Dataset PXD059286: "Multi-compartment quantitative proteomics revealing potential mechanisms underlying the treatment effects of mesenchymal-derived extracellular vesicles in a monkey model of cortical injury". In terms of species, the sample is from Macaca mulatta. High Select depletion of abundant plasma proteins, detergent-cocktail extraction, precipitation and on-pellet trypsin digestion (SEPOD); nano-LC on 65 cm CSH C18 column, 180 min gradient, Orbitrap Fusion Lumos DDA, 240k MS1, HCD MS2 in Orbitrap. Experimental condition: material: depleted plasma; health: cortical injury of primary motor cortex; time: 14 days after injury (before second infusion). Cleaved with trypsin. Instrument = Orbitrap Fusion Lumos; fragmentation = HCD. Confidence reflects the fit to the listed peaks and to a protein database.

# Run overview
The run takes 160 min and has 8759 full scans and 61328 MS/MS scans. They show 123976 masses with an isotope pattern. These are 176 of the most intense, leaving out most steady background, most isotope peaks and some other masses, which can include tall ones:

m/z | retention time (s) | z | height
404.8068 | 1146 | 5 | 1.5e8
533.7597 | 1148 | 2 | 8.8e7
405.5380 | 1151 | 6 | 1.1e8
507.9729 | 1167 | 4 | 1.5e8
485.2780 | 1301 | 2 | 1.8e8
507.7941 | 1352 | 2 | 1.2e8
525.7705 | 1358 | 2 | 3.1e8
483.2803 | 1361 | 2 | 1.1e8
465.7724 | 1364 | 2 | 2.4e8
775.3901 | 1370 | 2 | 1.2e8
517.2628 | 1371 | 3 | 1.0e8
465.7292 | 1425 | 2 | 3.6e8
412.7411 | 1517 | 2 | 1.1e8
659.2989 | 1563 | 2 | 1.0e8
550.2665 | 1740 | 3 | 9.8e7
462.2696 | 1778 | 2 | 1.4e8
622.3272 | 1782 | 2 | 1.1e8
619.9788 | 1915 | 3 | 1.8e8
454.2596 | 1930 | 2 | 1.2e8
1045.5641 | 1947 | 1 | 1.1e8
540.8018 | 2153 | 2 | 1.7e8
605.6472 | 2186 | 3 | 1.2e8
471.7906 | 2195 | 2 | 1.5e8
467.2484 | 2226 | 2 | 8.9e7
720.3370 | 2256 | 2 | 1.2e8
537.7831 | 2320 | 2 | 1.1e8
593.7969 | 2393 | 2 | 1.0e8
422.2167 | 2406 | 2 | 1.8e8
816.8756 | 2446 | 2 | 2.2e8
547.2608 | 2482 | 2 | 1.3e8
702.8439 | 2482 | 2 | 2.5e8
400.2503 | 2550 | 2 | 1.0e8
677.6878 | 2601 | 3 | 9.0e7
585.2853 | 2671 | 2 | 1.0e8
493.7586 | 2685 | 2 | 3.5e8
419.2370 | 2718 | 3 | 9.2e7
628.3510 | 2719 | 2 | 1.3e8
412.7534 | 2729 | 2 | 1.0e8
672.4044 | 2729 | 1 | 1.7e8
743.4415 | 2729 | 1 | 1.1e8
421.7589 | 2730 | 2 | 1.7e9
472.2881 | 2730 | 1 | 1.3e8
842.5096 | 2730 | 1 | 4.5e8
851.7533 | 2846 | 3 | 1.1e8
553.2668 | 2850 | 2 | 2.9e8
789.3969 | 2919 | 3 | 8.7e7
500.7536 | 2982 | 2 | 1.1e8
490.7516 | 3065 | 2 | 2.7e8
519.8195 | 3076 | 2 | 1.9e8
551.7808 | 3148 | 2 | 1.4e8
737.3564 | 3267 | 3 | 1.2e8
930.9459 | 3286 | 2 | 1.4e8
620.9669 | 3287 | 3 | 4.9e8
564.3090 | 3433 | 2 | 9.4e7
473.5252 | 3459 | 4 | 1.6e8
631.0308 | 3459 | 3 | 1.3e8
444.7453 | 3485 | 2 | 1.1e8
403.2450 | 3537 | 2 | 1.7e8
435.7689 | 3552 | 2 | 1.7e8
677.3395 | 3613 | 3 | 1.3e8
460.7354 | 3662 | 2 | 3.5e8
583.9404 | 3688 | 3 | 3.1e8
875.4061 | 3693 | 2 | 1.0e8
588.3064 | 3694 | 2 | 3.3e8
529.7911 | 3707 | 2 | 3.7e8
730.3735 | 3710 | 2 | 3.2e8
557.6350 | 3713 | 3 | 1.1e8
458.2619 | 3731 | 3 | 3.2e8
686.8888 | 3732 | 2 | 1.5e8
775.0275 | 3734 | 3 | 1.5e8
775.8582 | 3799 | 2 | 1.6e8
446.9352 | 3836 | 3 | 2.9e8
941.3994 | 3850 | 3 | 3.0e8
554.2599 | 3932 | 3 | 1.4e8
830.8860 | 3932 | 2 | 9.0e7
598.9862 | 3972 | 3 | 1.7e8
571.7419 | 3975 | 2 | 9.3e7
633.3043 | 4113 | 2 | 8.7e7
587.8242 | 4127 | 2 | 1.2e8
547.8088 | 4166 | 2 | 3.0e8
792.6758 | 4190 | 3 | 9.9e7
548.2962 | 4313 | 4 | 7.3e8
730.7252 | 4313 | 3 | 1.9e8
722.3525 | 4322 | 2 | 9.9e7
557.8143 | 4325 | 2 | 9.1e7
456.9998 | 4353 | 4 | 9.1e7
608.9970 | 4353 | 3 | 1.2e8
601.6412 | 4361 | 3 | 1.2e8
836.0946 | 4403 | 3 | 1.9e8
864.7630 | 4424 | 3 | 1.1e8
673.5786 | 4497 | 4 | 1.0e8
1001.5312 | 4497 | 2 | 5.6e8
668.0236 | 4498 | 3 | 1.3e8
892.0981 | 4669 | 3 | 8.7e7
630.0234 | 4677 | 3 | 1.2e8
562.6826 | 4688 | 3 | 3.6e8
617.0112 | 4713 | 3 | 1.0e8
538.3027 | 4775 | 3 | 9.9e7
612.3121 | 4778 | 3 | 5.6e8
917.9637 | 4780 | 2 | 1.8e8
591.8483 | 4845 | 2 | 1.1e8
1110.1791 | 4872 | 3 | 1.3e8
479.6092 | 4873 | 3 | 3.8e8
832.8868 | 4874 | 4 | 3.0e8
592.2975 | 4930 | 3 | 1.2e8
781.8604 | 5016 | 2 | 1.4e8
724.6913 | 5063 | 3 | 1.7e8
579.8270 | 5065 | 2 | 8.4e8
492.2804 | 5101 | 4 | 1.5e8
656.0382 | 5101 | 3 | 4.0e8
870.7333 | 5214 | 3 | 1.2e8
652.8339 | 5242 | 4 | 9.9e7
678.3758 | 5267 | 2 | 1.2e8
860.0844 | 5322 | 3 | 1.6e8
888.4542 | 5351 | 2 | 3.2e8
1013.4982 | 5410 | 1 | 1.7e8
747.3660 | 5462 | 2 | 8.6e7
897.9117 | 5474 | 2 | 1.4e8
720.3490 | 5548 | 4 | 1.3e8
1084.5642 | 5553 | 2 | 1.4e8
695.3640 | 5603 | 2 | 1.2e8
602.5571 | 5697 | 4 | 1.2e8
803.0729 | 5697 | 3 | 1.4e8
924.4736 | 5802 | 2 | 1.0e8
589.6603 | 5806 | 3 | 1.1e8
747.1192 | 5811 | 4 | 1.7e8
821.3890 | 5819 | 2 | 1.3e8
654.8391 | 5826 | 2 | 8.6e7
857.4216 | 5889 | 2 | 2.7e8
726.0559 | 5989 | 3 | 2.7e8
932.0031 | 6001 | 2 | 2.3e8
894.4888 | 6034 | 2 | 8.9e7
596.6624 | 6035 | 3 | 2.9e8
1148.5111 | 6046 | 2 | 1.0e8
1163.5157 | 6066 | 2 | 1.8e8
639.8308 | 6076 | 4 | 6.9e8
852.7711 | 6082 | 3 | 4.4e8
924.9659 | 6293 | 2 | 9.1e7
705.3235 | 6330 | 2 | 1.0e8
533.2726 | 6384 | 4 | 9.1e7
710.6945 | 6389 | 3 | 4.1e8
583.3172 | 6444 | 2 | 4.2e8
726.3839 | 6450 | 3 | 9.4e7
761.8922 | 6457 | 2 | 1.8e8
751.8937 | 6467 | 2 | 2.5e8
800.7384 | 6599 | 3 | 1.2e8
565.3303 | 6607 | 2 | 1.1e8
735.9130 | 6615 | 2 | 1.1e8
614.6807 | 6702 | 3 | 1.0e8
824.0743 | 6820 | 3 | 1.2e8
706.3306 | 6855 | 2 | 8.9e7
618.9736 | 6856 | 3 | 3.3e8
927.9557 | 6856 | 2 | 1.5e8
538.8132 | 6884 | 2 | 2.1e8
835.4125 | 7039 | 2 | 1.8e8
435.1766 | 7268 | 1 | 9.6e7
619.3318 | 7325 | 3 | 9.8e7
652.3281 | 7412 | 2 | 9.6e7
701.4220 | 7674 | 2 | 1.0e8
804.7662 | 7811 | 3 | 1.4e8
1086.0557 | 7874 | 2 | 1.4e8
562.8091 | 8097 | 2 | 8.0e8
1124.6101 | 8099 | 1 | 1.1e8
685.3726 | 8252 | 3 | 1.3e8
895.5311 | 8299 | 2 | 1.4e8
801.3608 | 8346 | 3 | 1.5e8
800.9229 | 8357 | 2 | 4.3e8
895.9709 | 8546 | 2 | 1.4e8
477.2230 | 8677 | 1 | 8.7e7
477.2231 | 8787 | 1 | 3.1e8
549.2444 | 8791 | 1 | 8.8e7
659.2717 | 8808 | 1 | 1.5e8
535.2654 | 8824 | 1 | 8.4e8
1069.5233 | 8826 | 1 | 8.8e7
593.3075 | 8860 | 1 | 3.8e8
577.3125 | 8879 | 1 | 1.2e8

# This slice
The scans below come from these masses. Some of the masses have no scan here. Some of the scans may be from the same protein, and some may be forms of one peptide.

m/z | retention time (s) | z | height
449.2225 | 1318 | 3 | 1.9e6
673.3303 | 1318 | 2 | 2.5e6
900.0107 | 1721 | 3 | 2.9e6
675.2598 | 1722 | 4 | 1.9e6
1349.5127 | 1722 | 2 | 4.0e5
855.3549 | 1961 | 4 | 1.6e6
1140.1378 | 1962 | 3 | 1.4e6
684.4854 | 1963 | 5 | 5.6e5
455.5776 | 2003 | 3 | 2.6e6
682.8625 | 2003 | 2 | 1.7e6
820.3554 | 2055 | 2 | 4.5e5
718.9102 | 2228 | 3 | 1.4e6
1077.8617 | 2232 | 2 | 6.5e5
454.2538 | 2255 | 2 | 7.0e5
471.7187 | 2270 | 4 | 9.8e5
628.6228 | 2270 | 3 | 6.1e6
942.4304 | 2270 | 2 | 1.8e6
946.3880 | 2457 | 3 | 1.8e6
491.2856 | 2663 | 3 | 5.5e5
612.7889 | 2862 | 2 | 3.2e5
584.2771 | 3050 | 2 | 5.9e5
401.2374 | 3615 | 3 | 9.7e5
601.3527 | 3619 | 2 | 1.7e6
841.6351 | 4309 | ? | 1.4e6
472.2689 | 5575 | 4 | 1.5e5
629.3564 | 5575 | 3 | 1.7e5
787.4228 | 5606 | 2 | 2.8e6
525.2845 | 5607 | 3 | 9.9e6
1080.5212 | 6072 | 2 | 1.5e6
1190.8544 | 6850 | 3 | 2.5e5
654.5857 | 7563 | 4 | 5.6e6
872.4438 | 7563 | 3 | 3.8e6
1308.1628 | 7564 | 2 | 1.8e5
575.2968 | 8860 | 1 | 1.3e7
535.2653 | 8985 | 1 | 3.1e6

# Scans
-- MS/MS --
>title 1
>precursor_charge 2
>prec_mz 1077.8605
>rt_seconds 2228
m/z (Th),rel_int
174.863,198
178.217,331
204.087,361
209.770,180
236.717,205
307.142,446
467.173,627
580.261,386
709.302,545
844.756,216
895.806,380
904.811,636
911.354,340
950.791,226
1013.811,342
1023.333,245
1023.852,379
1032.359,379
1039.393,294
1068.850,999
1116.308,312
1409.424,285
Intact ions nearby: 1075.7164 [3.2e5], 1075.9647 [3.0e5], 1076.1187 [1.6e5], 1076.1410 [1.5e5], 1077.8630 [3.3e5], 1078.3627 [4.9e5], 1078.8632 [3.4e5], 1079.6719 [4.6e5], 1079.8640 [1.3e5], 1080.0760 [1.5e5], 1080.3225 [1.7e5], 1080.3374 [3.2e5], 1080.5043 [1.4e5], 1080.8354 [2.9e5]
Peptide candidates:
1. AC[Carbamidomethyl]DGINDC[Carbamidomethyl]GDQSDELC[Carbamidomethyl]C[Carbamidomethyl]K + a calcium ion in place of two protons (+37.947 Da) (site open) (40%)
Protein: Complement factor I (EGK_16010, G7MTM3), if the peptide is right
Annotated peaks:
- 1068.850: precursor-H2O++
- 904.811: y15++
- 467.173: y3
- 709.302: y5
- 307.142: y2
- 580.261: y4
- 895.806: y15-H2O++
- 911.354: y7
- 1116.308: b10
- 1409.424: y11

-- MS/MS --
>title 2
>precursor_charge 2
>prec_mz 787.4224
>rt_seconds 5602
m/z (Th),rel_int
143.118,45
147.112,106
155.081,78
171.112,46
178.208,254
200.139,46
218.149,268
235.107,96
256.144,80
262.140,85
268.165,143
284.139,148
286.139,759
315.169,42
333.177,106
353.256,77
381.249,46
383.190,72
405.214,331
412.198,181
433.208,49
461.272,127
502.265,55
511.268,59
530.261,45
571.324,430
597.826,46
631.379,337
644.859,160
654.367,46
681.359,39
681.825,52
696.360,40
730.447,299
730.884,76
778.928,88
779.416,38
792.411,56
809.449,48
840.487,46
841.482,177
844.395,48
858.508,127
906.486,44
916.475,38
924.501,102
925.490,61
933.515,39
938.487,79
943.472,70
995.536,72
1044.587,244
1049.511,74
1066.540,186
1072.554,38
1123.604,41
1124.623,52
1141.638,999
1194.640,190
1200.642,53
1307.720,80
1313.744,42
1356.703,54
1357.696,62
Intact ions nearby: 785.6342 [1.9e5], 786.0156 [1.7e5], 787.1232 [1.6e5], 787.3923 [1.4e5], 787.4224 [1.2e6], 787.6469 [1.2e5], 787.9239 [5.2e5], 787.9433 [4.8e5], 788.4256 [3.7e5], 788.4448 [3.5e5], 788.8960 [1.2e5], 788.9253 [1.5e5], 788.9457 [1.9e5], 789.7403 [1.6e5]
Peptide candidates:
1. LGDFPWQVGIKDAK (99%)
Protein: Complement factor I (EGK_16010, G7MTM3)
Annotated peaks:
- 1141.638: y10
- 286.139: b3
- 571.324: y10++
- 631.379: y6
- 405.214: a4
- 730.447: y7
- 218.149: y2
- 1044.587: y9
- 412.198: internal PWQ
- 841.482: y8-NH3
- 644.859: y11++
- 284.139: internal PW
- 461.272: y4
- 858.508: y8
- 147.112: y1
- 333.177: y3
- 256.144: internal PW-CO
- 730.884: y13++
- 943.472: b8
- 1357.696: b12 M+1
- 511.268: internal PWQV
- 502.265: a5
- 1356.703: b12
- 1124.623: y10-NH3
- 433.208: b4
- 844.395: b7
- 200.139: y2-H2O
- 840.487: y8-H2O
- 171.112: b2
- 143.118: a2
- 530.261: b5
- 315.169: y3-H2O
Further peaks fit a co-eluting peptide: GPLLKQELSSFIDK/2 at m/z 787.94, with b2 155.081, y2 262.140, b3 268.165, b4 381.249, y6 696.360, y8 938.487, y9 1066.540, y10 1194.640, y11 1307.720, b12 1313.744

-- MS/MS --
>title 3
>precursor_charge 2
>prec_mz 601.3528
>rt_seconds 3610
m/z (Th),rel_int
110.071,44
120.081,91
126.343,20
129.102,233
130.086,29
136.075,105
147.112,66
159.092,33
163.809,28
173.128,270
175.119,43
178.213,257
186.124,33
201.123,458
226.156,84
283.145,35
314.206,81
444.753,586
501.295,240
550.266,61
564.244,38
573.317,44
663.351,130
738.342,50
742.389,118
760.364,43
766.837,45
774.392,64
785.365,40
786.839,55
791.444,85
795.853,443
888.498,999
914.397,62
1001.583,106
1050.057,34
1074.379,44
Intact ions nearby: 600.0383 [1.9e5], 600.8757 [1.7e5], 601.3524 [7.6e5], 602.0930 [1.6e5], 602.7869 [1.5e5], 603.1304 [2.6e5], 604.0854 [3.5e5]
Peptide candidates:
1. SLLPKLSC[Carbamidomethyl]GVK (99%)
Protein: Complement factor I (EGK_16010, G7MTM3)
Annotated peaks:
- 888.498: y8
- 444.753: y8++
- 201.123: b2
- 173.128: a2
- 501.295: y9++
- 129.102: y1-H2O
- 663.351: y6
- 1001.583: y9
- 791.444: y7
- 226.156: internal PK
- 314.206: b3
- 147.112: y1
- 550.266: y5
- 130.086: y1-NH3

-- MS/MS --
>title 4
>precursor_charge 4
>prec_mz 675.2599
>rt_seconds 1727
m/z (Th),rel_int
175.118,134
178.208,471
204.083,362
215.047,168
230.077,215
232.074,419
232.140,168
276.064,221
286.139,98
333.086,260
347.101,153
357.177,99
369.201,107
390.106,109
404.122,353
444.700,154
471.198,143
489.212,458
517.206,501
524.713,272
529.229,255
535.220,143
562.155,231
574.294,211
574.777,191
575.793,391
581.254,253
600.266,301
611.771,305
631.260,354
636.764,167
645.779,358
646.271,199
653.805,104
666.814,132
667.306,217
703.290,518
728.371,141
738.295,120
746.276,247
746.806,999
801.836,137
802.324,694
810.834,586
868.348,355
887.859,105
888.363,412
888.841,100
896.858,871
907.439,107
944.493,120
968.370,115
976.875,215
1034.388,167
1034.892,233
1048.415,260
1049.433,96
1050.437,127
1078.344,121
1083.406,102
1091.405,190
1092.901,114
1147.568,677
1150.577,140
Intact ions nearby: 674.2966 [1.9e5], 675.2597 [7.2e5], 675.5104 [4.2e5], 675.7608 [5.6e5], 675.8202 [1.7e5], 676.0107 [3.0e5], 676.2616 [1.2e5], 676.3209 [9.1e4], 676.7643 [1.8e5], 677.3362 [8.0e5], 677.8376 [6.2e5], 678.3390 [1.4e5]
Peptide candidates:
1. AC[Carbamidomethyl]DGINDC[Carbamidomethyl]GDQSDELC[Carbamidomethyl]C[Carbamidomethyl]KAC[Carbamidomethyl]HGR (99%)
Protein: Complement factor I (EGK_16010, G7MTM3)
Annotated peaks:
- 746.806: y12++
- 896.858: y15++
- 802.324: y13-NH3++
- 810.834: y13++
- 703.290: y11++
- 517.206: b5
- 489.212: a5
- 232.074: b2
- 645.779: y10++
- 868.348: y14++
- 404.122: b4
- 600.266: y5
- 524.713: y8++
- 1048.415: y8
- 333.086: internal C[Carbamidomethyl]DG
- 529.229: y4
- 581.254: y9++
- 746.276: b7
- 1034.892: y17++ M+1
- 276.064: internal C[Carbamidomethyl]D
- 976.875: y16++
- 230.077: internal ND
- 1091.405: y18++
- 232.140: y2
- 1034.388: y17++
- 444.700: y7++
- 347.101: b3
- 801.836: y13-H2O++
- 175.118: y1
- 1078.344: b10
- 738.295: y12-NH3++
- 968.370: y16-NH3++
- 390.106: internal NDC[Carbamidomethyl]
- 369.201: y3
- 887.859: y15-H2O++
- 286.139: internal DGI

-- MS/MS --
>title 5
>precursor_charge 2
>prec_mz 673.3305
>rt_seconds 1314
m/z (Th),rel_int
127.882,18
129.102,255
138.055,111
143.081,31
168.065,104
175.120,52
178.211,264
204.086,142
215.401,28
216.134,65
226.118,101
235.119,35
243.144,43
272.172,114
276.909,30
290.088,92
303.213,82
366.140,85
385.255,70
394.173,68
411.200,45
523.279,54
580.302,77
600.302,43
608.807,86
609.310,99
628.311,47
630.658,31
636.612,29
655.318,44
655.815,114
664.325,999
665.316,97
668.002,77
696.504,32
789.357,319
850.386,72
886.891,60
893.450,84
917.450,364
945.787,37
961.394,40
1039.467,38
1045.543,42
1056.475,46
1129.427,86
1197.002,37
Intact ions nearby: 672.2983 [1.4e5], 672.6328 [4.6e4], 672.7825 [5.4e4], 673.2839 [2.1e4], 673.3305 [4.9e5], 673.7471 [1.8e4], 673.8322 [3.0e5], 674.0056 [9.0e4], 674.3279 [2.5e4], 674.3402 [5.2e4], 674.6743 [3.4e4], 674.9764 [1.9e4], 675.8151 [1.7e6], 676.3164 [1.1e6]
Peptide candidates:
1. EGNKKDC[Carbamidomethyl]ELPR (99%)
Protein: Complement factor I (EGK_16010, G7MTM3)
Annotated peaks:
- 664.325: precursor-H2O++
- 917.450: y7
- 789.357: y6
- 272.172: y2
- 609.310: y10++ M+1
- 608.807: y10++
- 580.302: y9++
- 385.255: y3
- 523.279: y8++
- 175.120: y1
- 1056.475: b9-H2O
- 411.200: b4-H2O
- 600.302: y10-NH3++
- 243.144: internal NK
- 1045.543: y8
- 961.394: b8

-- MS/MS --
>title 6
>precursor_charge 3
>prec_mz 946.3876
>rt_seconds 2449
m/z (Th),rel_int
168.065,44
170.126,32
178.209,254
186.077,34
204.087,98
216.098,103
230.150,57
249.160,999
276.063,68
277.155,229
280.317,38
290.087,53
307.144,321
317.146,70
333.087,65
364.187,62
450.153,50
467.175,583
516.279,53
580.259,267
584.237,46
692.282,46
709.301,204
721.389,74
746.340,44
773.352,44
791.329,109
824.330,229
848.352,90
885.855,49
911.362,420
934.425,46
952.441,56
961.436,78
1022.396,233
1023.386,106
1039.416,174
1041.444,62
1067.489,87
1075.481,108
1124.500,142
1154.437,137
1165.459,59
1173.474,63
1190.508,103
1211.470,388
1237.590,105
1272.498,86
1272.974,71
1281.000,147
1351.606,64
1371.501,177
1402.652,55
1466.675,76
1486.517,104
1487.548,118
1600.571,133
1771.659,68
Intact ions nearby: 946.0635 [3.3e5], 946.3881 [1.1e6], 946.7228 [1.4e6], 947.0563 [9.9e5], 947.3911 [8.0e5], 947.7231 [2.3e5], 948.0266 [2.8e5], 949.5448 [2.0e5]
Peptide candidates:
1. YISQTKAC[Carbamidomethyl]DGINDC[Carbamidomethyl]GDQSDELC[Carbamidomethyl]C[Carbamidomethyl]K (99%)
Protein: Complement factor I (EGK_16010, G7MTM3)
Annotated peaks:
- 249.160: a2
- 467.175: y3
- 911.362: y7
- 1211.470: y10
- 307.144: y2
- 580.259: y4
- 1022.396: y8-NH3
- 824.330: y6
- 277.155: b2
- 709.301: y5
- 1371.501: y11
- 1039.416: y8
- 1281.000: y22++
- 1124.500: b10
- 1154.437: y9
- 1600.571: y13
- 1237.590: b11
- 1486.517: y12
- 216.098: internal SQ
- 1067.489: b9
- 1272.498: y22-NH3++
- 1466.675: b13
- 721.389: b6
- 317.146: internal SQT
- 276.063: internal C[Carbamidomethyl]D
- 333.087: internal C[Carbamidomethyl]DG
- 364.187: b3
- 230.150: internal TK
- 450.153: y3-NH3
- 692.282: y5-NH3

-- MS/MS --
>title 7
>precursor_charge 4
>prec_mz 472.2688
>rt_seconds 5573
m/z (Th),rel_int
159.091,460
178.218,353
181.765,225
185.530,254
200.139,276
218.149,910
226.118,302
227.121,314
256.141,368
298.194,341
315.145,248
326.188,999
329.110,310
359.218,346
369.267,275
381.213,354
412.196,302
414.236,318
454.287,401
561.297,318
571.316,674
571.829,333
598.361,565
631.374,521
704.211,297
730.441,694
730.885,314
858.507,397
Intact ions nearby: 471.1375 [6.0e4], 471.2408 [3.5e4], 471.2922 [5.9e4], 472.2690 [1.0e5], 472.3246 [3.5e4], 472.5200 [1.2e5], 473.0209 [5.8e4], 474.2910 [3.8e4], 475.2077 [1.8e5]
Against scan 2, this peptide measures about 312.22 Da heavier. Recurring here: that scan's y2, y6, y7, y8, y10++ and y13++. Moved by the same mass: that scan's b3 to 598.361 (b6 here).
Peptide candidates:
1. LAKLGDFPWQVGIKDAK (90%)
Protein: Complement factor I (EGK_16010, G7MTM3)
Annotated peaks:
- 218.149: y2
- 730.441: y7
- 571.316: y10++
- 598.361: b6
- 631.374: y6
- 159.091: immonium W
- 858.507: y8
- 381.213: y10+++
- 414.236: internal KLGD
- 730.885: y13++
- 412.196: internal PWQ
- 200.139: y2-H2O
- 315.145: internal WQ

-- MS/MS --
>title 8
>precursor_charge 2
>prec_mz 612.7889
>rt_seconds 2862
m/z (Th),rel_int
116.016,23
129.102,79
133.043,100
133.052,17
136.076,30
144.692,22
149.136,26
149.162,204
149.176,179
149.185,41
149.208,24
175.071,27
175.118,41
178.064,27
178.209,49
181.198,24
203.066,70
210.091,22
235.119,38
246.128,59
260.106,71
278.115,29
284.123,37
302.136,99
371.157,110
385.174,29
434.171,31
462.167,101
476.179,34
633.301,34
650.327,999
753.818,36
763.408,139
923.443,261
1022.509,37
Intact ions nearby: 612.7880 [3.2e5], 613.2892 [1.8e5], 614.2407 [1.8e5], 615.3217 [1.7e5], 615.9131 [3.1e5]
Peptide candidates:
1. SDVC[Carbamidomethyl]IPSQYR (99%)
Protein: Complement factor I (EGK_16010, G7MTM3)
Annotated peaks:
- 650.327: y5
- 923.443: y7
- 763.408: y6
- 462.167: b4
- 133.043: immonium C(cam)
- 302.136: b3
- 260.106: internal VC[Carbamidomethyl]
- 203.066: b2
- 175.118: y1
- 1022.509: y8
- 284.123: b3-H2O
- 633.301: y5-NH3
- 434.171: a4
- 136.076: immonium Y
- 175.071: a2

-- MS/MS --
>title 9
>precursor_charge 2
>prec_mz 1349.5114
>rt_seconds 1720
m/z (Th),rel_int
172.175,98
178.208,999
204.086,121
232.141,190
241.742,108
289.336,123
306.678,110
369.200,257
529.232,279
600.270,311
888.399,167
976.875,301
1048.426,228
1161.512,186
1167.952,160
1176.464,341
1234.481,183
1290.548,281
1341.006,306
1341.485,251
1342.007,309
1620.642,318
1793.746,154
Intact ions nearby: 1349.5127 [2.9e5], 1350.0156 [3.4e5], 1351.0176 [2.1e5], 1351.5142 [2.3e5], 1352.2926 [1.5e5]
Same neutral mass as scan 4, in a different charge state and at about the same time. Shared peaks include that scan's y2, y3, y4, y5, y8 and y16++.
Peptide candidates:
1. AC[Carbamidomethyl]DGINDC[Carbamidomethyl]GDQSDELC[Carbamidomethyl]C[Carbamidomethyl]KAC[Carbamidomethyl]HGR (99%)
Protein: Complement factor I (EGK_16010, G7MTM3)
Annotated peaks:
- 1176.464: y20++
- 1620.642: y13
- 600.270: y5
- 1341.006: precursor-NH3++
- 976.875: y16++
- 1290.548: y10
- 529.232: y4
- 369.200: y3
- 1048.426: y8
- 232.141: y2
- 1161.512: y9
- 888.399: y7
- 1167.952: y20-NH3++

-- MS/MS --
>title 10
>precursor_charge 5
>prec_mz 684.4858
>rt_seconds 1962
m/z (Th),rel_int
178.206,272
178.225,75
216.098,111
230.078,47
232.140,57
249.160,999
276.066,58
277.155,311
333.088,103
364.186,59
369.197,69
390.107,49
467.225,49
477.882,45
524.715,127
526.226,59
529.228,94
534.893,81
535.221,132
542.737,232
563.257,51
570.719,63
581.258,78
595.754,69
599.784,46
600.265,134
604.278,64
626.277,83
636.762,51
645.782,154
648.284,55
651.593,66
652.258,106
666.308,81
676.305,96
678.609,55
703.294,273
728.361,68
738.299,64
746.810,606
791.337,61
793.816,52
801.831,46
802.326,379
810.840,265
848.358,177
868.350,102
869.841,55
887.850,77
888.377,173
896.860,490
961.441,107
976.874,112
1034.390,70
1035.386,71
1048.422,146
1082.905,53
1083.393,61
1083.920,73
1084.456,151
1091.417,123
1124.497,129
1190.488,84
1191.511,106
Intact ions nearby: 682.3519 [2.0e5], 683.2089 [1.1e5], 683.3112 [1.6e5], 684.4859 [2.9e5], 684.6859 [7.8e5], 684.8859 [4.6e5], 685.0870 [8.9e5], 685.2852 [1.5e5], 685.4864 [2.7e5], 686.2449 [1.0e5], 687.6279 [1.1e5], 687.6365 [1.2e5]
Relative to scan 6, the neutral mass is about 581.25 Da heavier. Shared peaks include scan 6's b2, b3 and b10. Moved by the same mass: scan 6's y2 to 888.377 (y7 here), y3 to 1048.422 (y8 here).
Peptide candidates:
1. YISQTKAC[Carbamidomethyl]DGINDC[Carbamidomethyl]GDQSDELC[Carbamidomethyl]C[Carbamidomethyl]KAC[Carbamidomethyl]HGR (99%)
Protein: Complement factor I (EGK_16010, G7MTM3)
Annotated peaks:
- 249.160: a2
- 746.810: y12++
- 896.860: y15++
- 802.326: y13-NH3++
- 277.155: b2
- 703.294: y11++
- 810.840: y13++
- 888.377: y7
- 645.782: y10++
- 1048.422: y8
- 600.265: y5
- 1124.497: b10
- 524.715: y8++
- 1091.417: y18++
- 976.874: y16++
- 216.098: internal SQ
- 333.088: internal C[Carbamidomethyl]DG
- 868.350: y14++
- 529.228: y4
- 581.258: y9++
- 887.850: y15-H2O++
- 1034.390: y17++
- 369.197: y3
- 728.361: y6
- 651.593: y16+++
- 738.299: y12-NH3++
- 364.186: b3
- 276.066: internal C[Carbamidomethyl]D
- 232.140: y2
- 1082.905: y18-NH3++
- 636.762: y10-H2O++
- 390.107: internal NDC[Carbamidomethyl]
- 230.078: internal ND
- 801.831: y13-H2O++

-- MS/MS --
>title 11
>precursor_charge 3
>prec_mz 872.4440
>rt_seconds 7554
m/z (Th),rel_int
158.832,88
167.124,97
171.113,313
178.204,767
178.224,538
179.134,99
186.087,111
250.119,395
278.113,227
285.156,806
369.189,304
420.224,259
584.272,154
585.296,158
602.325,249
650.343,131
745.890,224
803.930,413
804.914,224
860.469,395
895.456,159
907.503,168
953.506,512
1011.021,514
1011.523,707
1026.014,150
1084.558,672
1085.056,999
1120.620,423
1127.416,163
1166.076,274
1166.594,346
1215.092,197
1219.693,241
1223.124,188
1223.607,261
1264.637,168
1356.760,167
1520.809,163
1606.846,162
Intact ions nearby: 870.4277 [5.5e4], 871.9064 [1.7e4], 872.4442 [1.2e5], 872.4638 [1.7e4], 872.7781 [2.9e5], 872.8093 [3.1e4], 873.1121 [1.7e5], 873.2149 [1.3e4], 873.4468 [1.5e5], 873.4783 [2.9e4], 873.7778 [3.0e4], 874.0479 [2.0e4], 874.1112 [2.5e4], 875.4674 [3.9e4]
Peptide candidates:
1. VANYFDWISYHVGRPLISQHNV (99%)
Protein: Complement factor I (EGK_16010, G7MTM3)
Annotated peaks:
- 1085.056: y18++ M+1
- 285.156: b3
- 1011.523: y17++ M+1
- 1084.558: y18++
- 1011.021: y17++
- 953.506: y16++
- 1120.620: y10
- 803.930: y14++
- 860.469: y15++
- 250.119: internal NY-CO
- 171.113: b2
- 369.189: y3
- 1166.076: y19++
- 1219.693: y11
- 278.113: internal NY
- 1223.124: y20++
- 907.503: y8
- 1356.760: y12
- 1606.846: y14
- 584.272: y5
- 186.087: internal AN

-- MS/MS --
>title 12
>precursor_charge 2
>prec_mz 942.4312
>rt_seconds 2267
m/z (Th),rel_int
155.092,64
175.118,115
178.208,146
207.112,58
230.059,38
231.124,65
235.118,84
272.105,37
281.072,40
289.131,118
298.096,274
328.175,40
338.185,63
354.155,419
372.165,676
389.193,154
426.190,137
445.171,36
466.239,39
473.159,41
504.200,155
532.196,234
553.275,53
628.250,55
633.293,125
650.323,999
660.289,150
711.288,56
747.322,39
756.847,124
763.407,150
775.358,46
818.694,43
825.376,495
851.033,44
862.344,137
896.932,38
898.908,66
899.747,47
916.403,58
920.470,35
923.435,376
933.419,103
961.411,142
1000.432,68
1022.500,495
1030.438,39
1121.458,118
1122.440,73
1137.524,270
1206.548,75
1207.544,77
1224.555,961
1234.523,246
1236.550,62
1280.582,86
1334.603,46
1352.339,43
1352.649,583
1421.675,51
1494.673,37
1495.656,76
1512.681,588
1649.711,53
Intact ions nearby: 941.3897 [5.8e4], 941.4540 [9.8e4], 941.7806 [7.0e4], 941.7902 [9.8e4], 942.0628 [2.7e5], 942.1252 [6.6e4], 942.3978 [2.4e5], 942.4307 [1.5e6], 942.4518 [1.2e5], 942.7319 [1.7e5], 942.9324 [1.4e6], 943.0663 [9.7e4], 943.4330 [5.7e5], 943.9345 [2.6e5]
Against scan 8, this peptide measures about 659.28 Da heavier. Recurring here: that scan's y1, y5, y6, y7 and y8. Moved by the same mass: scan 8's b2 to 862.344 (b7 here), b3 to 961.411 (b8 here), b4 to 1121.458 (b9 here).
Peptide candidates:
1. SFHC[Carbamidomethyl]KSDVC[Carbamidomethyl]IPSQYR (99%)
Protein: Complement factor I (EGK_16010, G7MTM3)
Annotated peaks:
- 650.323: y5
- 1224.555: y10
- 372.165: b3
- 1512.681: y12
- 1352.649: y11
- 1022.500: y8
- 825.376: y13++
- 354.155: b3-H2O
- 923.435: y7
- 298.096: internal HC[Carbamidomethyl]
- 1137.524: y9
- 1234.523: b10
- 532.196: b4
- 504.200: a4
- 660.289: b5
- 763.407: y6
- 961.411: b8
- 862.344: b7
- 426.190: internal HC[Carbamidomethyl]K
- 633.293: y5-NH3
- 756.847: y12++
- 289.131: internal C[Carbamidomethyl]K
- 1121.458: b9
- 175.118: y1
- 933.419: precursor-H2O++
- 1207.544: y10-NH3
- 1495.656: y12-NH3
- 1206.548: y10-H2O
- 898.908: y14++
- 338.185: y2
- 207.112: a2
- 553.275: y4
- 466.239: y3
- 747.322: b6
- 1494.673: y12-H2O

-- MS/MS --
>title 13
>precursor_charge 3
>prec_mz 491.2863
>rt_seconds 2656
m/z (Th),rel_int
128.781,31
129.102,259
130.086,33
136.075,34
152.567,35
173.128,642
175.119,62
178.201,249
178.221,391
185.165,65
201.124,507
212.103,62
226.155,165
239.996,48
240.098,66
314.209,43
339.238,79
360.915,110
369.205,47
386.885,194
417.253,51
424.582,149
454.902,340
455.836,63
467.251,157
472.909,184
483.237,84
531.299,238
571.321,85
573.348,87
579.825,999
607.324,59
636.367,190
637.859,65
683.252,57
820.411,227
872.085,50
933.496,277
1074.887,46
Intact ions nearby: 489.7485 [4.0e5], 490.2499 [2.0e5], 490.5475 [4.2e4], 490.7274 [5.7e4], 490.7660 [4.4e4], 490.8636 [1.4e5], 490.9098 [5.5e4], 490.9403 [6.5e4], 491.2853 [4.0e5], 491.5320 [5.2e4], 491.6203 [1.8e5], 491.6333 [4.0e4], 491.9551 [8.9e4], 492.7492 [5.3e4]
Relative to scan 3, this peptide measures about 270.15 Da heavier. Shared peaks include scan 3's b2 and b3. Shifted by that mass, divided by the ion's charge: scan 3's y1 to 417.253 (y3 here), y5 to 820.411 (y7 here), y6 to 933.496 (y8 here), y8++ to 579.825 (y10++ here), y9++ to 636.367 (y11++ here).
Peptide candidates:
1. SLLPKLSC[Carbamidomethyl]GVKNR (99%)
Protein: Complement factor I (EGK_16010, G7MTM3)
Annotated peaks:
- 579.825: y10++
- 173.128: a2
- 201.124: b2
- 933.496: y8
- 531.299: y9++
- 820.411: y7
- 386.885: y10+++
- 636.367: y11++
- 226.155: internal PK
- 467.251: y8++
- 424.582: y11+++
- 573.348: y5
- 339.238: internal LPK
- 175.119: y1
- 417.253: y3
- 314.209: b3

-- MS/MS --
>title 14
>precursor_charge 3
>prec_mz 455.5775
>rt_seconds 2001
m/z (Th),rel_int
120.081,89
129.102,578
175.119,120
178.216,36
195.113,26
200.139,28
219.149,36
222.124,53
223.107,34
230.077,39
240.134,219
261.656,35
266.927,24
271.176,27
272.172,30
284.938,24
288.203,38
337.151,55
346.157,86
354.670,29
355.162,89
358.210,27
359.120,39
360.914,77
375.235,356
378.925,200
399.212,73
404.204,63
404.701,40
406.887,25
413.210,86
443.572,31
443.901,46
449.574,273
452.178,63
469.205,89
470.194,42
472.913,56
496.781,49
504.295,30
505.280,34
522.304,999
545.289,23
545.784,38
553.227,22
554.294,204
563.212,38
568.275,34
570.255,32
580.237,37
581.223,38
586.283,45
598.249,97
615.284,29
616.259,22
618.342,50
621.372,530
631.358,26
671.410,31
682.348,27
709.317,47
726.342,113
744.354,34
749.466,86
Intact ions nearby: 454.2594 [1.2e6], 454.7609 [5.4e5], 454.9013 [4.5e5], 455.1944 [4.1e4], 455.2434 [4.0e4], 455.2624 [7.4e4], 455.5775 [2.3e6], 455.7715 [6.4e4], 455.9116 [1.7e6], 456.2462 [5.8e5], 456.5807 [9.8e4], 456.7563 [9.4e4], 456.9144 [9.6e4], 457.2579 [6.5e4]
Peptide candidates:
1. EKDNEKVFSLR (99%)
Protein: Complement factor I (EGK_16010, G7MTM3)
Annotated peaks:
- 522.304: y4
- 621.372: y5
- 375.235: y3
- 449.574: precursor-H2O+++
- 240.134: b2-H2O
- 554.294: y9++
- 175.119: y1
- 726.342: b6-H2O
- 598.249: b5-H2O
- 120.081: immonium F
- 355.162: b3-H2O
- 469.205: b4-H2O
- 413.210: b7-H2O++
- 749.466: y6
- 618.342: y10++
- 496.781: y8++
- 359.120: internal DNE
- 230.077: internal DN
- 545.784: y9-NH3++
- 288.203: y2
- 261.656: y4++
- 505.280: y4-NH3
- 744.354: b6
- 504.295: y4-H2O
- 358.210: y3-NH3
- 271.176: y2-NH3
- 545.289: y9-H2O++
- 616.259: b5

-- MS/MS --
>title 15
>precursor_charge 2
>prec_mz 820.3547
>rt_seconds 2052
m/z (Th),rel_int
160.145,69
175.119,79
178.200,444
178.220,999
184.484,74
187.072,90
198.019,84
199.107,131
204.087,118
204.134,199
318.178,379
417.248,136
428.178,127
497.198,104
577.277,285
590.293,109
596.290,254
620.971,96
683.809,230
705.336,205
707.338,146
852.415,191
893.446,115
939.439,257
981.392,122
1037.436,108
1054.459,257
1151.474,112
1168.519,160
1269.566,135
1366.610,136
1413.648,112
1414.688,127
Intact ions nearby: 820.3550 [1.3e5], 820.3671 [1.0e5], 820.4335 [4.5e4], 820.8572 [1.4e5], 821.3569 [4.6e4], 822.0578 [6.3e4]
Peptide candidates:
1. ADSPTNDSFQC[Carbamidomethyl]VNGK (99%)
Protein: Complement factor I (EGK_16010, G7MTM3)
Annotated peaks:
- 318.178: y3
- 577.277: y5
- 1054.459: y9
- 939.439: y8
- 683.809: y12++
- 705.336: y6
- 204.134: y2
- 1168.519: y10
- 417.248: y4
- 1366.610: y12
- 1269.566: y11
- 199.107: internal PT
- 428.178: internal PTND
- 1151.474: y10-NH3
- 1037.436: y9-NH3
- 187.072: b2

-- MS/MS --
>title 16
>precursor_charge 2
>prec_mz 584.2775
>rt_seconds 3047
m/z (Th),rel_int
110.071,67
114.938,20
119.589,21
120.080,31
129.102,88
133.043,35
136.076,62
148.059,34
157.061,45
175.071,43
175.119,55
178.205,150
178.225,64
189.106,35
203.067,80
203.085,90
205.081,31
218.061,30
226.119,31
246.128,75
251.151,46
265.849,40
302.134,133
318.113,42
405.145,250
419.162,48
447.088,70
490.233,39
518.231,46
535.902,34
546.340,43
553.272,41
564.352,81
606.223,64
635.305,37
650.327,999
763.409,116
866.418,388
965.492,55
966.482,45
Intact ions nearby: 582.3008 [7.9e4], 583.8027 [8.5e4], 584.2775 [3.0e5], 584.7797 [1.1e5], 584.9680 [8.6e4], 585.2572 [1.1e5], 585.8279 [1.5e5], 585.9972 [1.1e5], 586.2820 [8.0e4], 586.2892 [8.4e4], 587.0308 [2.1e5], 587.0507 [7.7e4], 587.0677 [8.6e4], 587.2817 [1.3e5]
Compared with scan 8, the neutral mass is about 57.02 Da lighter. Recurring here: scan 8's b2, b3, y1, y5 and y6. Shifted by that mass: that scan's b4 to 405.145, y7 to 866.418, y8 to 965.492.
Peptide candidates:
1. SDVCIPSQYR (99%)
Protein: Complement factor I (EGK_16010, G7MTM3)
Annotated peaks:
- 650.327: y5
- 866.418: y7
- 405.145: b4
- 302.134: b3
- 763.409: y6
- 203.085: internal VC
- 203.067: b2
- 136.076: immonium Y
- 175.119: y1
- 965.492: y8
- 518.231: b5
- 175.071: a2
- 318.113: internal DVC
- 553.272: y4
- 490.233: a5

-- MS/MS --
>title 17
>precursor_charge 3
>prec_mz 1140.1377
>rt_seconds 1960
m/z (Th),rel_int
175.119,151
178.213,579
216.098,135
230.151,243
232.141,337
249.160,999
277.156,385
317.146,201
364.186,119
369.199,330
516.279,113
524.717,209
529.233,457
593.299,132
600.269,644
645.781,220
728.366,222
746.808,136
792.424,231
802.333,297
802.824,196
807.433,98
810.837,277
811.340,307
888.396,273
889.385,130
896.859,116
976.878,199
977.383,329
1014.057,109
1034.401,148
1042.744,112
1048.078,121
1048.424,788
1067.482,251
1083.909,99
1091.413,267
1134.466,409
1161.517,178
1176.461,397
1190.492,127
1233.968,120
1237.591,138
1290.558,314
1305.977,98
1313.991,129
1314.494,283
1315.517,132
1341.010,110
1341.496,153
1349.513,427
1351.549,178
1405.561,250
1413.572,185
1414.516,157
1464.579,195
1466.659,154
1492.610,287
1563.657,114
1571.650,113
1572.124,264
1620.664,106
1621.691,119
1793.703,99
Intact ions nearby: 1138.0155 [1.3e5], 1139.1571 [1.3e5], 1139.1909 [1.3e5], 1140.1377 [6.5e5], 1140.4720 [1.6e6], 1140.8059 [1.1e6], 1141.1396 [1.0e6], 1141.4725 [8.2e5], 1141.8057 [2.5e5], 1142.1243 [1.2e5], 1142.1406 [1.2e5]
The same neutral mass as scan 10, at another charge and at about the same time. The peaks in common include scan 10's y8++, y10++, y12++, y13++, y15++, y16++, y17++ and y18++.
Peptide candidates:
1. YISQTKAC[Carbamidomethyl]DGINDC[Carbamidomethyl]GDQSDELC[Carbamidomethyl]C[Carbamidomethyl]KAC[Carbamidomethyl]HGR (99%)
Protein: Complement factor I (EGK_16010, G7MTM3)
Annotated peaks:
- 249.160: a2
- 1048.424: y8
- 600.269: y5
- 529.233: y4
- 1349.513: y23++
- 1134.466: precursor-NH3+++
- 1176.461: y20++
- 277.156: b2
- 232.141: y2
- 369.199: y3
- 977.383: y16++ M+1
- 1290.558: y10
- 811.340: y13++ M+1
- 802.333: y13-NH3++
- 1492.610: y12
- 1314.494: y22++ M+1
- 810.837: y13++
- 888.396: y7
- 1091.413: y18++
- 1067.482: b9
- 1405.561: y11
- 230.151: internal TK
- 792.424: b7
- 728.366: y6
- 645.781: y10++
- 524.717: y8++
- 317.146: internal SQT
- 976.878: y16++
- 1413.572: y24++
- 1161.517: y9
- 1466.659: b13
- 175.119: y1
- 1034.401: y17++
- 1237.591: b11
- 746.808: y12++
- 216.098: internal SQ
- 593.299: b5
- 1313.991: y22++
- 1233.968: y21++
- 364.186: b3
- 896.859: y15++
- 1571.650: y27++
- 1341.010: y23-NH3++
- 1620.664: y13

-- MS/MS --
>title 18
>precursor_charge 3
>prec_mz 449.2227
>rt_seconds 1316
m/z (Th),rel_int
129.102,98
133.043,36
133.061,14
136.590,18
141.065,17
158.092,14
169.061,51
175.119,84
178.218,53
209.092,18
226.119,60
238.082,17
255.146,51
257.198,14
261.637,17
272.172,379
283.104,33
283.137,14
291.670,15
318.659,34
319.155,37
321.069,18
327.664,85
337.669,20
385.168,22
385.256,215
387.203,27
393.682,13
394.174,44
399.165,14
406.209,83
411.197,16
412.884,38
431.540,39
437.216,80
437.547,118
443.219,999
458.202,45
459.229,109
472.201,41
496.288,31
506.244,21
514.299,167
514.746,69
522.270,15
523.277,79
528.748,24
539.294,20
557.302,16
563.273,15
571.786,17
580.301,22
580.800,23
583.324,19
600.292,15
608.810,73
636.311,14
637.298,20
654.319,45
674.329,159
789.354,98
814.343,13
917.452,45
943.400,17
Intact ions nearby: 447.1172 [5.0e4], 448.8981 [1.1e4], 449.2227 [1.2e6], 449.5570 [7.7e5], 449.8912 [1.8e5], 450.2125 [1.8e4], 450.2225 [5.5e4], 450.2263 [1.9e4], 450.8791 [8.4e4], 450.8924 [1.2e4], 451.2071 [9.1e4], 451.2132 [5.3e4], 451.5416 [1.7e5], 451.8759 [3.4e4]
Same neutral mass as scan 5, at another charge and at about the same time. Shared peaks include that scan's y1, y2, y3, y6, y7, y8++, y9++ and y10++.
Peptide candidates:
1. EGNKKDC[Carbamidomethyl]ELPR (99%)
Protein: Complement factor I (EGK_16010, G7MTM3)
Annotated peaks:
- 443.219: precursor-H2O+++
- 272.172: y2
- 385.256: y3
- 514.299: y4
- 674.329: y5
- 459.229: y7++
- 789.354: y6
- 327.664: b6-H2O++
- 175.119: y1
- 406.209: y10+++
- 523.277: y8++
- 608.810: y10++
- 169.061: b2-H2O
- 255.146: y2-NH3
- 654.319: b6-H2O
- 917.452: y7
- 472.201: b8-H2O++
- 133.043: immonium C(cam)
- 283.104: b3-H2O
- 496.288: y4-H2O
- 387.203: y9+++
- 528.748: b9-H2O++
- 580.800: y9++ M+1
- 580.301: y9++
- 539.294: b5-H2O
- 337.669: y5++
- 136.590: y2++
- 943.400: b8-H2O
- 571.786: y9-NH3++
- 411.197: b4-H2O
- 557.302: b5
- 600.292: y10-NH3++
- 257.198: internal KK
- 158.092: y1-NH3

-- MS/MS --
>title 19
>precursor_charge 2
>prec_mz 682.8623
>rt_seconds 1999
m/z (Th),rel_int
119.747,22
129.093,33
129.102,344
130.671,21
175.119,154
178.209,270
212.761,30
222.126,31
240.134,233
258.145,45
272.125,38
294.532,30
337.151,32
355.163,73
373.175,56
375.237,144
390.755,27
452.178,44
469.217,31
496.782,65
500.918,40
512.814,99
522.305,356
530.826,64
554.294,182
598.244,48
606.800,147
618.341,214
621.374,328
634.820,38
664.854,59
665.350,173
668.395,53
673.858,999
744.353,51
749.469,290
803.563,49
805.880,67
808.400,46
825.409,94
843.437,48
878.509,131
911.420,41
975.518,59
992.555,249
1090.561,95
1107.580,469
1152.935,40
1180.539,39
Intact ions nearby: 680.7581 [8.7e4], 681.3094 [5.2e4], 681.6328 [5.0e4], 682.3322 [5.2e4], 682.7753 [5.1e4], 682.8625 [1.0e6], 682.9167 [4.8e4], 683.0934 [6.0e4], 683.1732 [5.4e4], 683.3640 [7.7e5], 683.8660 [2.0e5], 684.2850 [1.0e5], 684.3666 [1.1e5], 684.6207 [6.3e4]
The same neutral mass as scan 14, at another charge and at about the same time. Recurring here: scan 14's y1, y3, y4, y5, y6, y8++, y9++ and y10++.
Peptide candidates:
1. EKDNEKVFSLR (99%)
Protein: Complement factor I (EGK_16010, G7MTM3)
Annotated peaks:
- 673.858: precursor-H2O++
- 1107.580: y9
- 522.305: y4
- 621.374: y5
- 749.469: y6
- 992.555: y8
- 240.134: b2-H2O
- 618.341: y10++
- 554.294: y9++
- 175.119: y1
- 375.237: y3
- 878.509: y7
- 1090.561: y9-NH3
- 825.409: b7-H2O
- 355.163: b3-H2O
- 496.782: y8++
- 975.518: y8-NH3
- 373.175: b3
- 744.353: b6
- 598.244: b5-H2O
- 258.145: b2

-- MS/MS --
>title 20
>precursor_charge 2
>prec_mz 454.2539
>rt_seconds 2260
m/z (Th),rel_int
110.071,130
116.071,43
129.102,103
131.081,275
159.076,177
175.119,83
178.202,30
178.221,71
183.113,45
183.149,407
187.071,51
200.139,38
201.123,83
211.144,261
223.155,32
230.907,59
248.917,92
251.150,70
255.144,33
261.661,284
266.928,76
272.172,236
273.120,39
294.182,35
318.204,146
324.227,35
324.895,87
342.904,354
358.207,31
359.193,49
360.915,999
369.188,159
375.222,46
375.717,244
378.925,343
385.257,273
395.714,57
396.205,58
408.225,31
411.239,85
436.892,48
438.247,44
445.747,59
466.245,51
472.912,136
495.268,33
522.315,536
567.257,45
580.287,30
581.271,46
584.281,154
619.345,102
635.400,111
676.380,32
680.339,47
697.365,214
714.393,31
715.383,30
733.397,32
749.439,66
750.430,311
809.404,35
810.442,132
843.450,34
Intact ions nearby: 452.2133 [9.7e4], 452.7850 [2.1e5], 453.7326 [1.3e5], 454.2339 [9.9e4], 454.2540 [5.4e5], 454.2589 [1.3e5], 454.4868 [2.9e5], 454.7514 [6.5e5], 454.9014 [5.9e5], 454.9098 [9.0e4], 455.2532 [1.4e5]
Peptide candidates:
1. PLISQHNV (99%)
Protein: Complement factor I (EGK_16010, G7MTM3)
Annotated peaks:
- 183.149: a2
- 211.144: b2
- 697.365: y6
- 369.188: y3
- 584.281: y5
- 810.442: y7
- 110.071: immonium H
- 445.747: precursor-NH3++
- 395.714: b7++
- 466.245: internal ISQH
- 680.339: y6-NH3
- 567.257: y5-NH3
- 324.227: b3
- 676.380: b6

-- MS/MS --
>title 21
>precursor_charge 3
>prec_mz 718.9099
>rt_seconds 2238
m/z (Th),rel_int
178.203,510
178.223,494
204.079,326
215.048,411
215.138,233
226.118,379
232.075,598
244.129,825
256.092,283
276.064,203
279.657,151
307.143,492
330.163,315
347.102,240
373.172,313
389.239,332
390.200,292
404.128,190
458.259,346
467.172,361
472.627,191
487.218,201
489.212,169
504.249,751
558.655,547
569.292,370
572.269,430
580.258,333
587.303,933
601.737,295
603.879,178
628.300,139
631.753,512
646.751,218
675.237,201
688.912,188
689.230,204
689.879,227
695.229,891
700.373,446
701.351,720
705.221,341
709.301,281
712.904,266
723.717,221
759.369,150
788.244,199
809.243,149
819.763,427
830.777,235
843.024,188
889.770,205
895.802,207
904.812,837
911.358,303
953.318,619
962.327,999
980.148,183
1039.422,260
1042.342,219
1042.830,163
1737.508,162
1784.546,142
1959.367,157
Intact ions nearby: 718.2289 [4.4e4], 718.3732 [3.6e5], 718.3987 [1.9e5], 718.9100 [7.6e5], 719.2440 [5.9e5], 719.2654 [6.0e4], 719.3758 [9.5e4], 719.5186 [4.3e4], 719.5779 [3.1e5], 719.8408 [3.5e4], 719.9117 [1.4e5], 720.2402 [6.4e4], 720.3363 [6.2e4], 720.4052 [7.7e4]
Compared with scan 4, the neutral mass is about 543.30 Da lighter. Recurring here: that scan's b2, b3 and b4. Shifted by that mass, divided by the ion's charge: that scan's y16++ to 705.221 (y11++ here), y18++ to 819.763 (y13++ here).
Peptide candidates:
1. AC[Carbamidomethyl]DGINDC[Carbamidomethyl]GDQSDELC[Carbamidomethyl]C[Carbamidomethyl]K with a calcium ion in place of two protons (+37.947 Da); the site is not settled (90%)
Protein: Complement factor I (EGK_16010, G7MTM3)
Annotated peaks:
- 962.327: y16++
- 695.229: y17+++
- 904.812: y15++
- 953.318: y16-H2O++
- 232.075: b2
- 307.143: y2
- 819.763: y13++
- 467.172: y3
- 705.221: y11++
- 580.258: y4
- 204.079: a2
- 911.358: y7
- 709.301: y5
- 712.904: precursor-H2O+++
- 1039.422: y8
- 347.102: b3
- 1042.342: y17++
- 895.802: y15-H2O++
- 404.128: b4

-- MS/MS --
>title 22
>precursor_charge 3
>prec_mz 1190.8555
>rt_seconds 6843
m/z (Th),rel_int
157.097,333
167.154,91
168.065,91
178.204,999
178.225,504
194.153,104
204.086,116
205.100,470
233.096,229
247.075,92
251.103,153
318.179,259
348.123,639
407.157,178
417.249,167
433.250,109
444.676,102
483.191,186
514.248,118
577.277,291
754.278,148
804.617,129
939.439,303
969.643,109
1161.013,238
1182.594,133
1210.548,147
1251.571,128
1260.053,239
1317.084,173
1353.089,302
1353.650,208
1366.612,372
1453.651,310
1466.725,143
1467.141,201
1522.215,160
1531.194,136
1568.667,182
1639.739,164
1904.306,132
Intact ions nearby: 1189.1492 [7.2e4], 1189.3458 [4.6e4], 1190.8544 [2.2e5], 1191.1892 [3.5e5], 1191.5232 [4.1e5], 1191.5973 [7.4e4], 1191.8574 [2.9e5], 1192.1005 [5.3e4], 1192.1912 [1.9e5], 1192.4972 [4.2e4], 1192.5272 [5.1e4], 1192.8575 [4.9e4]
Compared with scan 15, the neutral mass is about 1930.85 Da heavier. Recurring here: scan 15's y3, y4, y5, y8 and y12.
Peptide candidates:
1. TMDYQDLADVVC[Carbamidomethyl]YTQKADSPTNDSFQC[Carbamidomethyl]VNGK (90%)
Protein: Complement factor I (EGK_16010, G7MTM3)
Annotated peaks:
- 348.123: b3
- 205.100: a2
- 1366.612: y12
- 1453.651: y13
- 939.439: y8
- 577.277: y5
- 318.179: y3
- 233.096: b2
- 1568.667: y14
- 407.157: internal DYQ
- 1317.084: y23++
- 417.249: y4
- 754.278: b6
- 1251.571: b11

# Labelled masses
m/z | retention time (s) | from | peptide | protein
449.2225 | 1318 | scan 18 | EGNKKDC[Carbamidomethyl]ELPR | Complement factor I (G7MTM3)
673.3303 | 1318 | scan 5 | EGNKKDC[Carbamidomethyl]ELPR | Complement factor I (G7MTM3)
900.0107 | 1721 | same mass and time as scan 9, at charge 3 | AC[Carbamidomethyl]DGINDC[Carbamidomethyl]GDQSDELC[Carbamidomethyl]C[Carbamidomethyl]KAC[Carbamidomethyl]HGR | Complement factor I (G7MTM3)
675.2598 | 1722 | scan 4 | AC[Carbamidomethyl]DGINDC[Carbamidomethyl]GDQSDELC[Carbamidomethyl]C[Carbamidomethyl]KAC[Carbamidomethyl]HGR | Complement factor I (G7MTM3)
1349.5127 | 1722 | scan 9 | AC[Carbamidomethyl]DGINDC[Carbamidomethyl]GDQSDELC[Carbamidomethyl]C[Carbamidomethyl]KAC[Carbamidomethyl]HGR | Complement factor I (G7MTM3)
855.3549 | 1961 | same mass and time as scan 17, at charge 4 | YISQTKAC[Carbamidomethyl]DGINDC[Carbamidomethyl]GDQSDELC[Carbamidomethyl]C[Carbamidomethyl]KAC[Carbamidomethyl]HGR | Complement factor I (G7MTM3)
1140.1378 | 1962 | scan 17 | YISQTKAC[Carbamidomethyl]DGINDC[Carbamidomethyl]GDQSDELC[Carbamidomethyl]C[Carbamidomethyl]KAC[Carbamidomethyl]HGR | Complement factor I (G7MTM3)
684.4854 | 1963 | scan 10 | YISQTKAC[Carbamidomethyl]DGINDC[Carbamidomethyl]GDQSDELC[Carbamidomethyl]C[Carbamidomethyl]KAC[Carbamidomethyl]HGR | Complement factor I (G7MTM3)
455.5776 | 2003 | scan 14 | EKDNEKVFSLR | Complement factor I (G7MTM3)
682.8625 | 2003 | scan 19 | EKDNEKVFSLR | Complement factor I (G7MTM3)
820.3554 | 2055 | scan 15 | ADSPTNDSFQC[Carbamidomethyl]VNGK | Complement factor I (G7MTM3)
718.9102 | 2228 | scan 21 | AC[Carbamidomethyl]DGINDC[Carbamidomethyl]GDQSDELC[Carbamidomethyl]C[Carbamidomethyl]K + a calcium ion in place of two protons (+37.947 Da) (site open) | Complement factor I (G7MTM3)
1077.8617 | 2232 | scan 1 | AC[Carbamidomethyl]DGINDC[Carbamidomethyl]GDQSDELC[Carbamidomethyl]C[Carbamidomethyl]K + a calcium ion in place of two protons (+37.947 Da) (site open) (only a guess) | Complement factor I (G7MTM3), if the peptide is right
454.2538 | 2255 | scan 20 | PLISQHNV | Complement factor I (G7MTM3)
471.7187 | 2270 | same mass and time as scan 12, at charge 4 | SFHC[Carbamidomethyl]KSDVC[Carbamidomethyl]IPSQYR | Complement factor I (G7MTM3)
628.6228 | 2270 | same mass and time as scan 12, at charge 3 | SFHC[Carbamidomethyl]KSDVC[Carbamidomethyl]IPSQYR | Complement factor I (G7MTM3)
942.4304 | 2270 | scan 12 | SFHC[Carbamidomethyl]KSDVC[Carbamidomethyl]IPSQYR | Complement factor I (G7MTM3)
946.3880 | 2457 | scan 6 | YISQTKAC[Carbamidomethyl]DGINDC[Carbamidomethyl]GDQSDELC[Carbamidomethyl]C[Carbamidomethyl]K | Complement factor I (G7MTM3)
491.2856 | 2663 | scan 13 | SLLPKLSC[Carbamidomethyl]GVKNR | Complement factor I (G7MTM3)
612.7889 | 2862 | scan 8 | SDVC[Carbamidomethyl]IPSQYR | Complement factor I (G7MTM3)
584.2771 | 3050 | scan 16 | SDVCIPSQYR | Complement factor I (G7MTM3)
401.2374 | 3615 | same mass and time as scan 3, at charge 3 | SLLPKLSC[Carbamidomethyl]GVK | Complement factor I (G7MTM3)
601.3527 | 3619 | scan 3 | SLLPKLSC[Carbamidomethyl]GVK | Complement factor I (G7MTM3)
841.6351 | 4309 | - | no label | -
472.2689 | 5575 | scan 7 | LAKLGDFPWQVGIKDAK | Complement factor I (G7MTM3)
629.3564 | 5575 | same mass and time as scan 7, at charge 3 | LAKLGDFPWQVGIKDAK | Complement factor I (G7MTM3)
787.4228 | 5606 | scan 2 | LGDFPWQVGIKDAK | Complement factor I (G7MTM3)
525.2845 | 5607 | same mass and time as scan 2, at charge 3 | LGDFPWQVGIKDAK | Complement factor I (G7MTM3)
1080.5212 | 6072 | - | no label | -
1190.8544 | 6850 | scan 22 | TMDYQDLADVVC[Carbamidomethyl]YTQKADSPTNDSFQC[Carbamidomethyl]VNGK | Complement factor I (G7MTM3)
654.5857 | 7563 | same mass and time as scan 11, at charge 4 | VANYFDWISYHVGRPLISQHNV | Complement factor I (G7MTM3)
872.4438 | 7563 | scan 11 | VANYFDWISYHVGRPLISQHNV | Complement factor I (G7MTM3)
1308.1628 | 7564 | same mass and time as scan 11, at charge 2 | VANYFDWISYHVGRPLISQHNV | Complement factor I (G7MTM3)
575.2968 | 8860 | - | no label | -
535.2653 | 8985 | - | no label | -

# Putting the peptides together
- Scans 2, 3, 4, 5, 6, 7, 8, 9, 10, 11, 12, 13, 14, 15, 16, 17, 18, 19, 20, 21 and 22: 16 peptides of Complement factor I (EGK_16010, G7MTM3). These scans cover residues 203-277, 328-340, 353-369, 446-456, 483-493 and 570-591 of its 591 residues. Scan 1 may belong here too.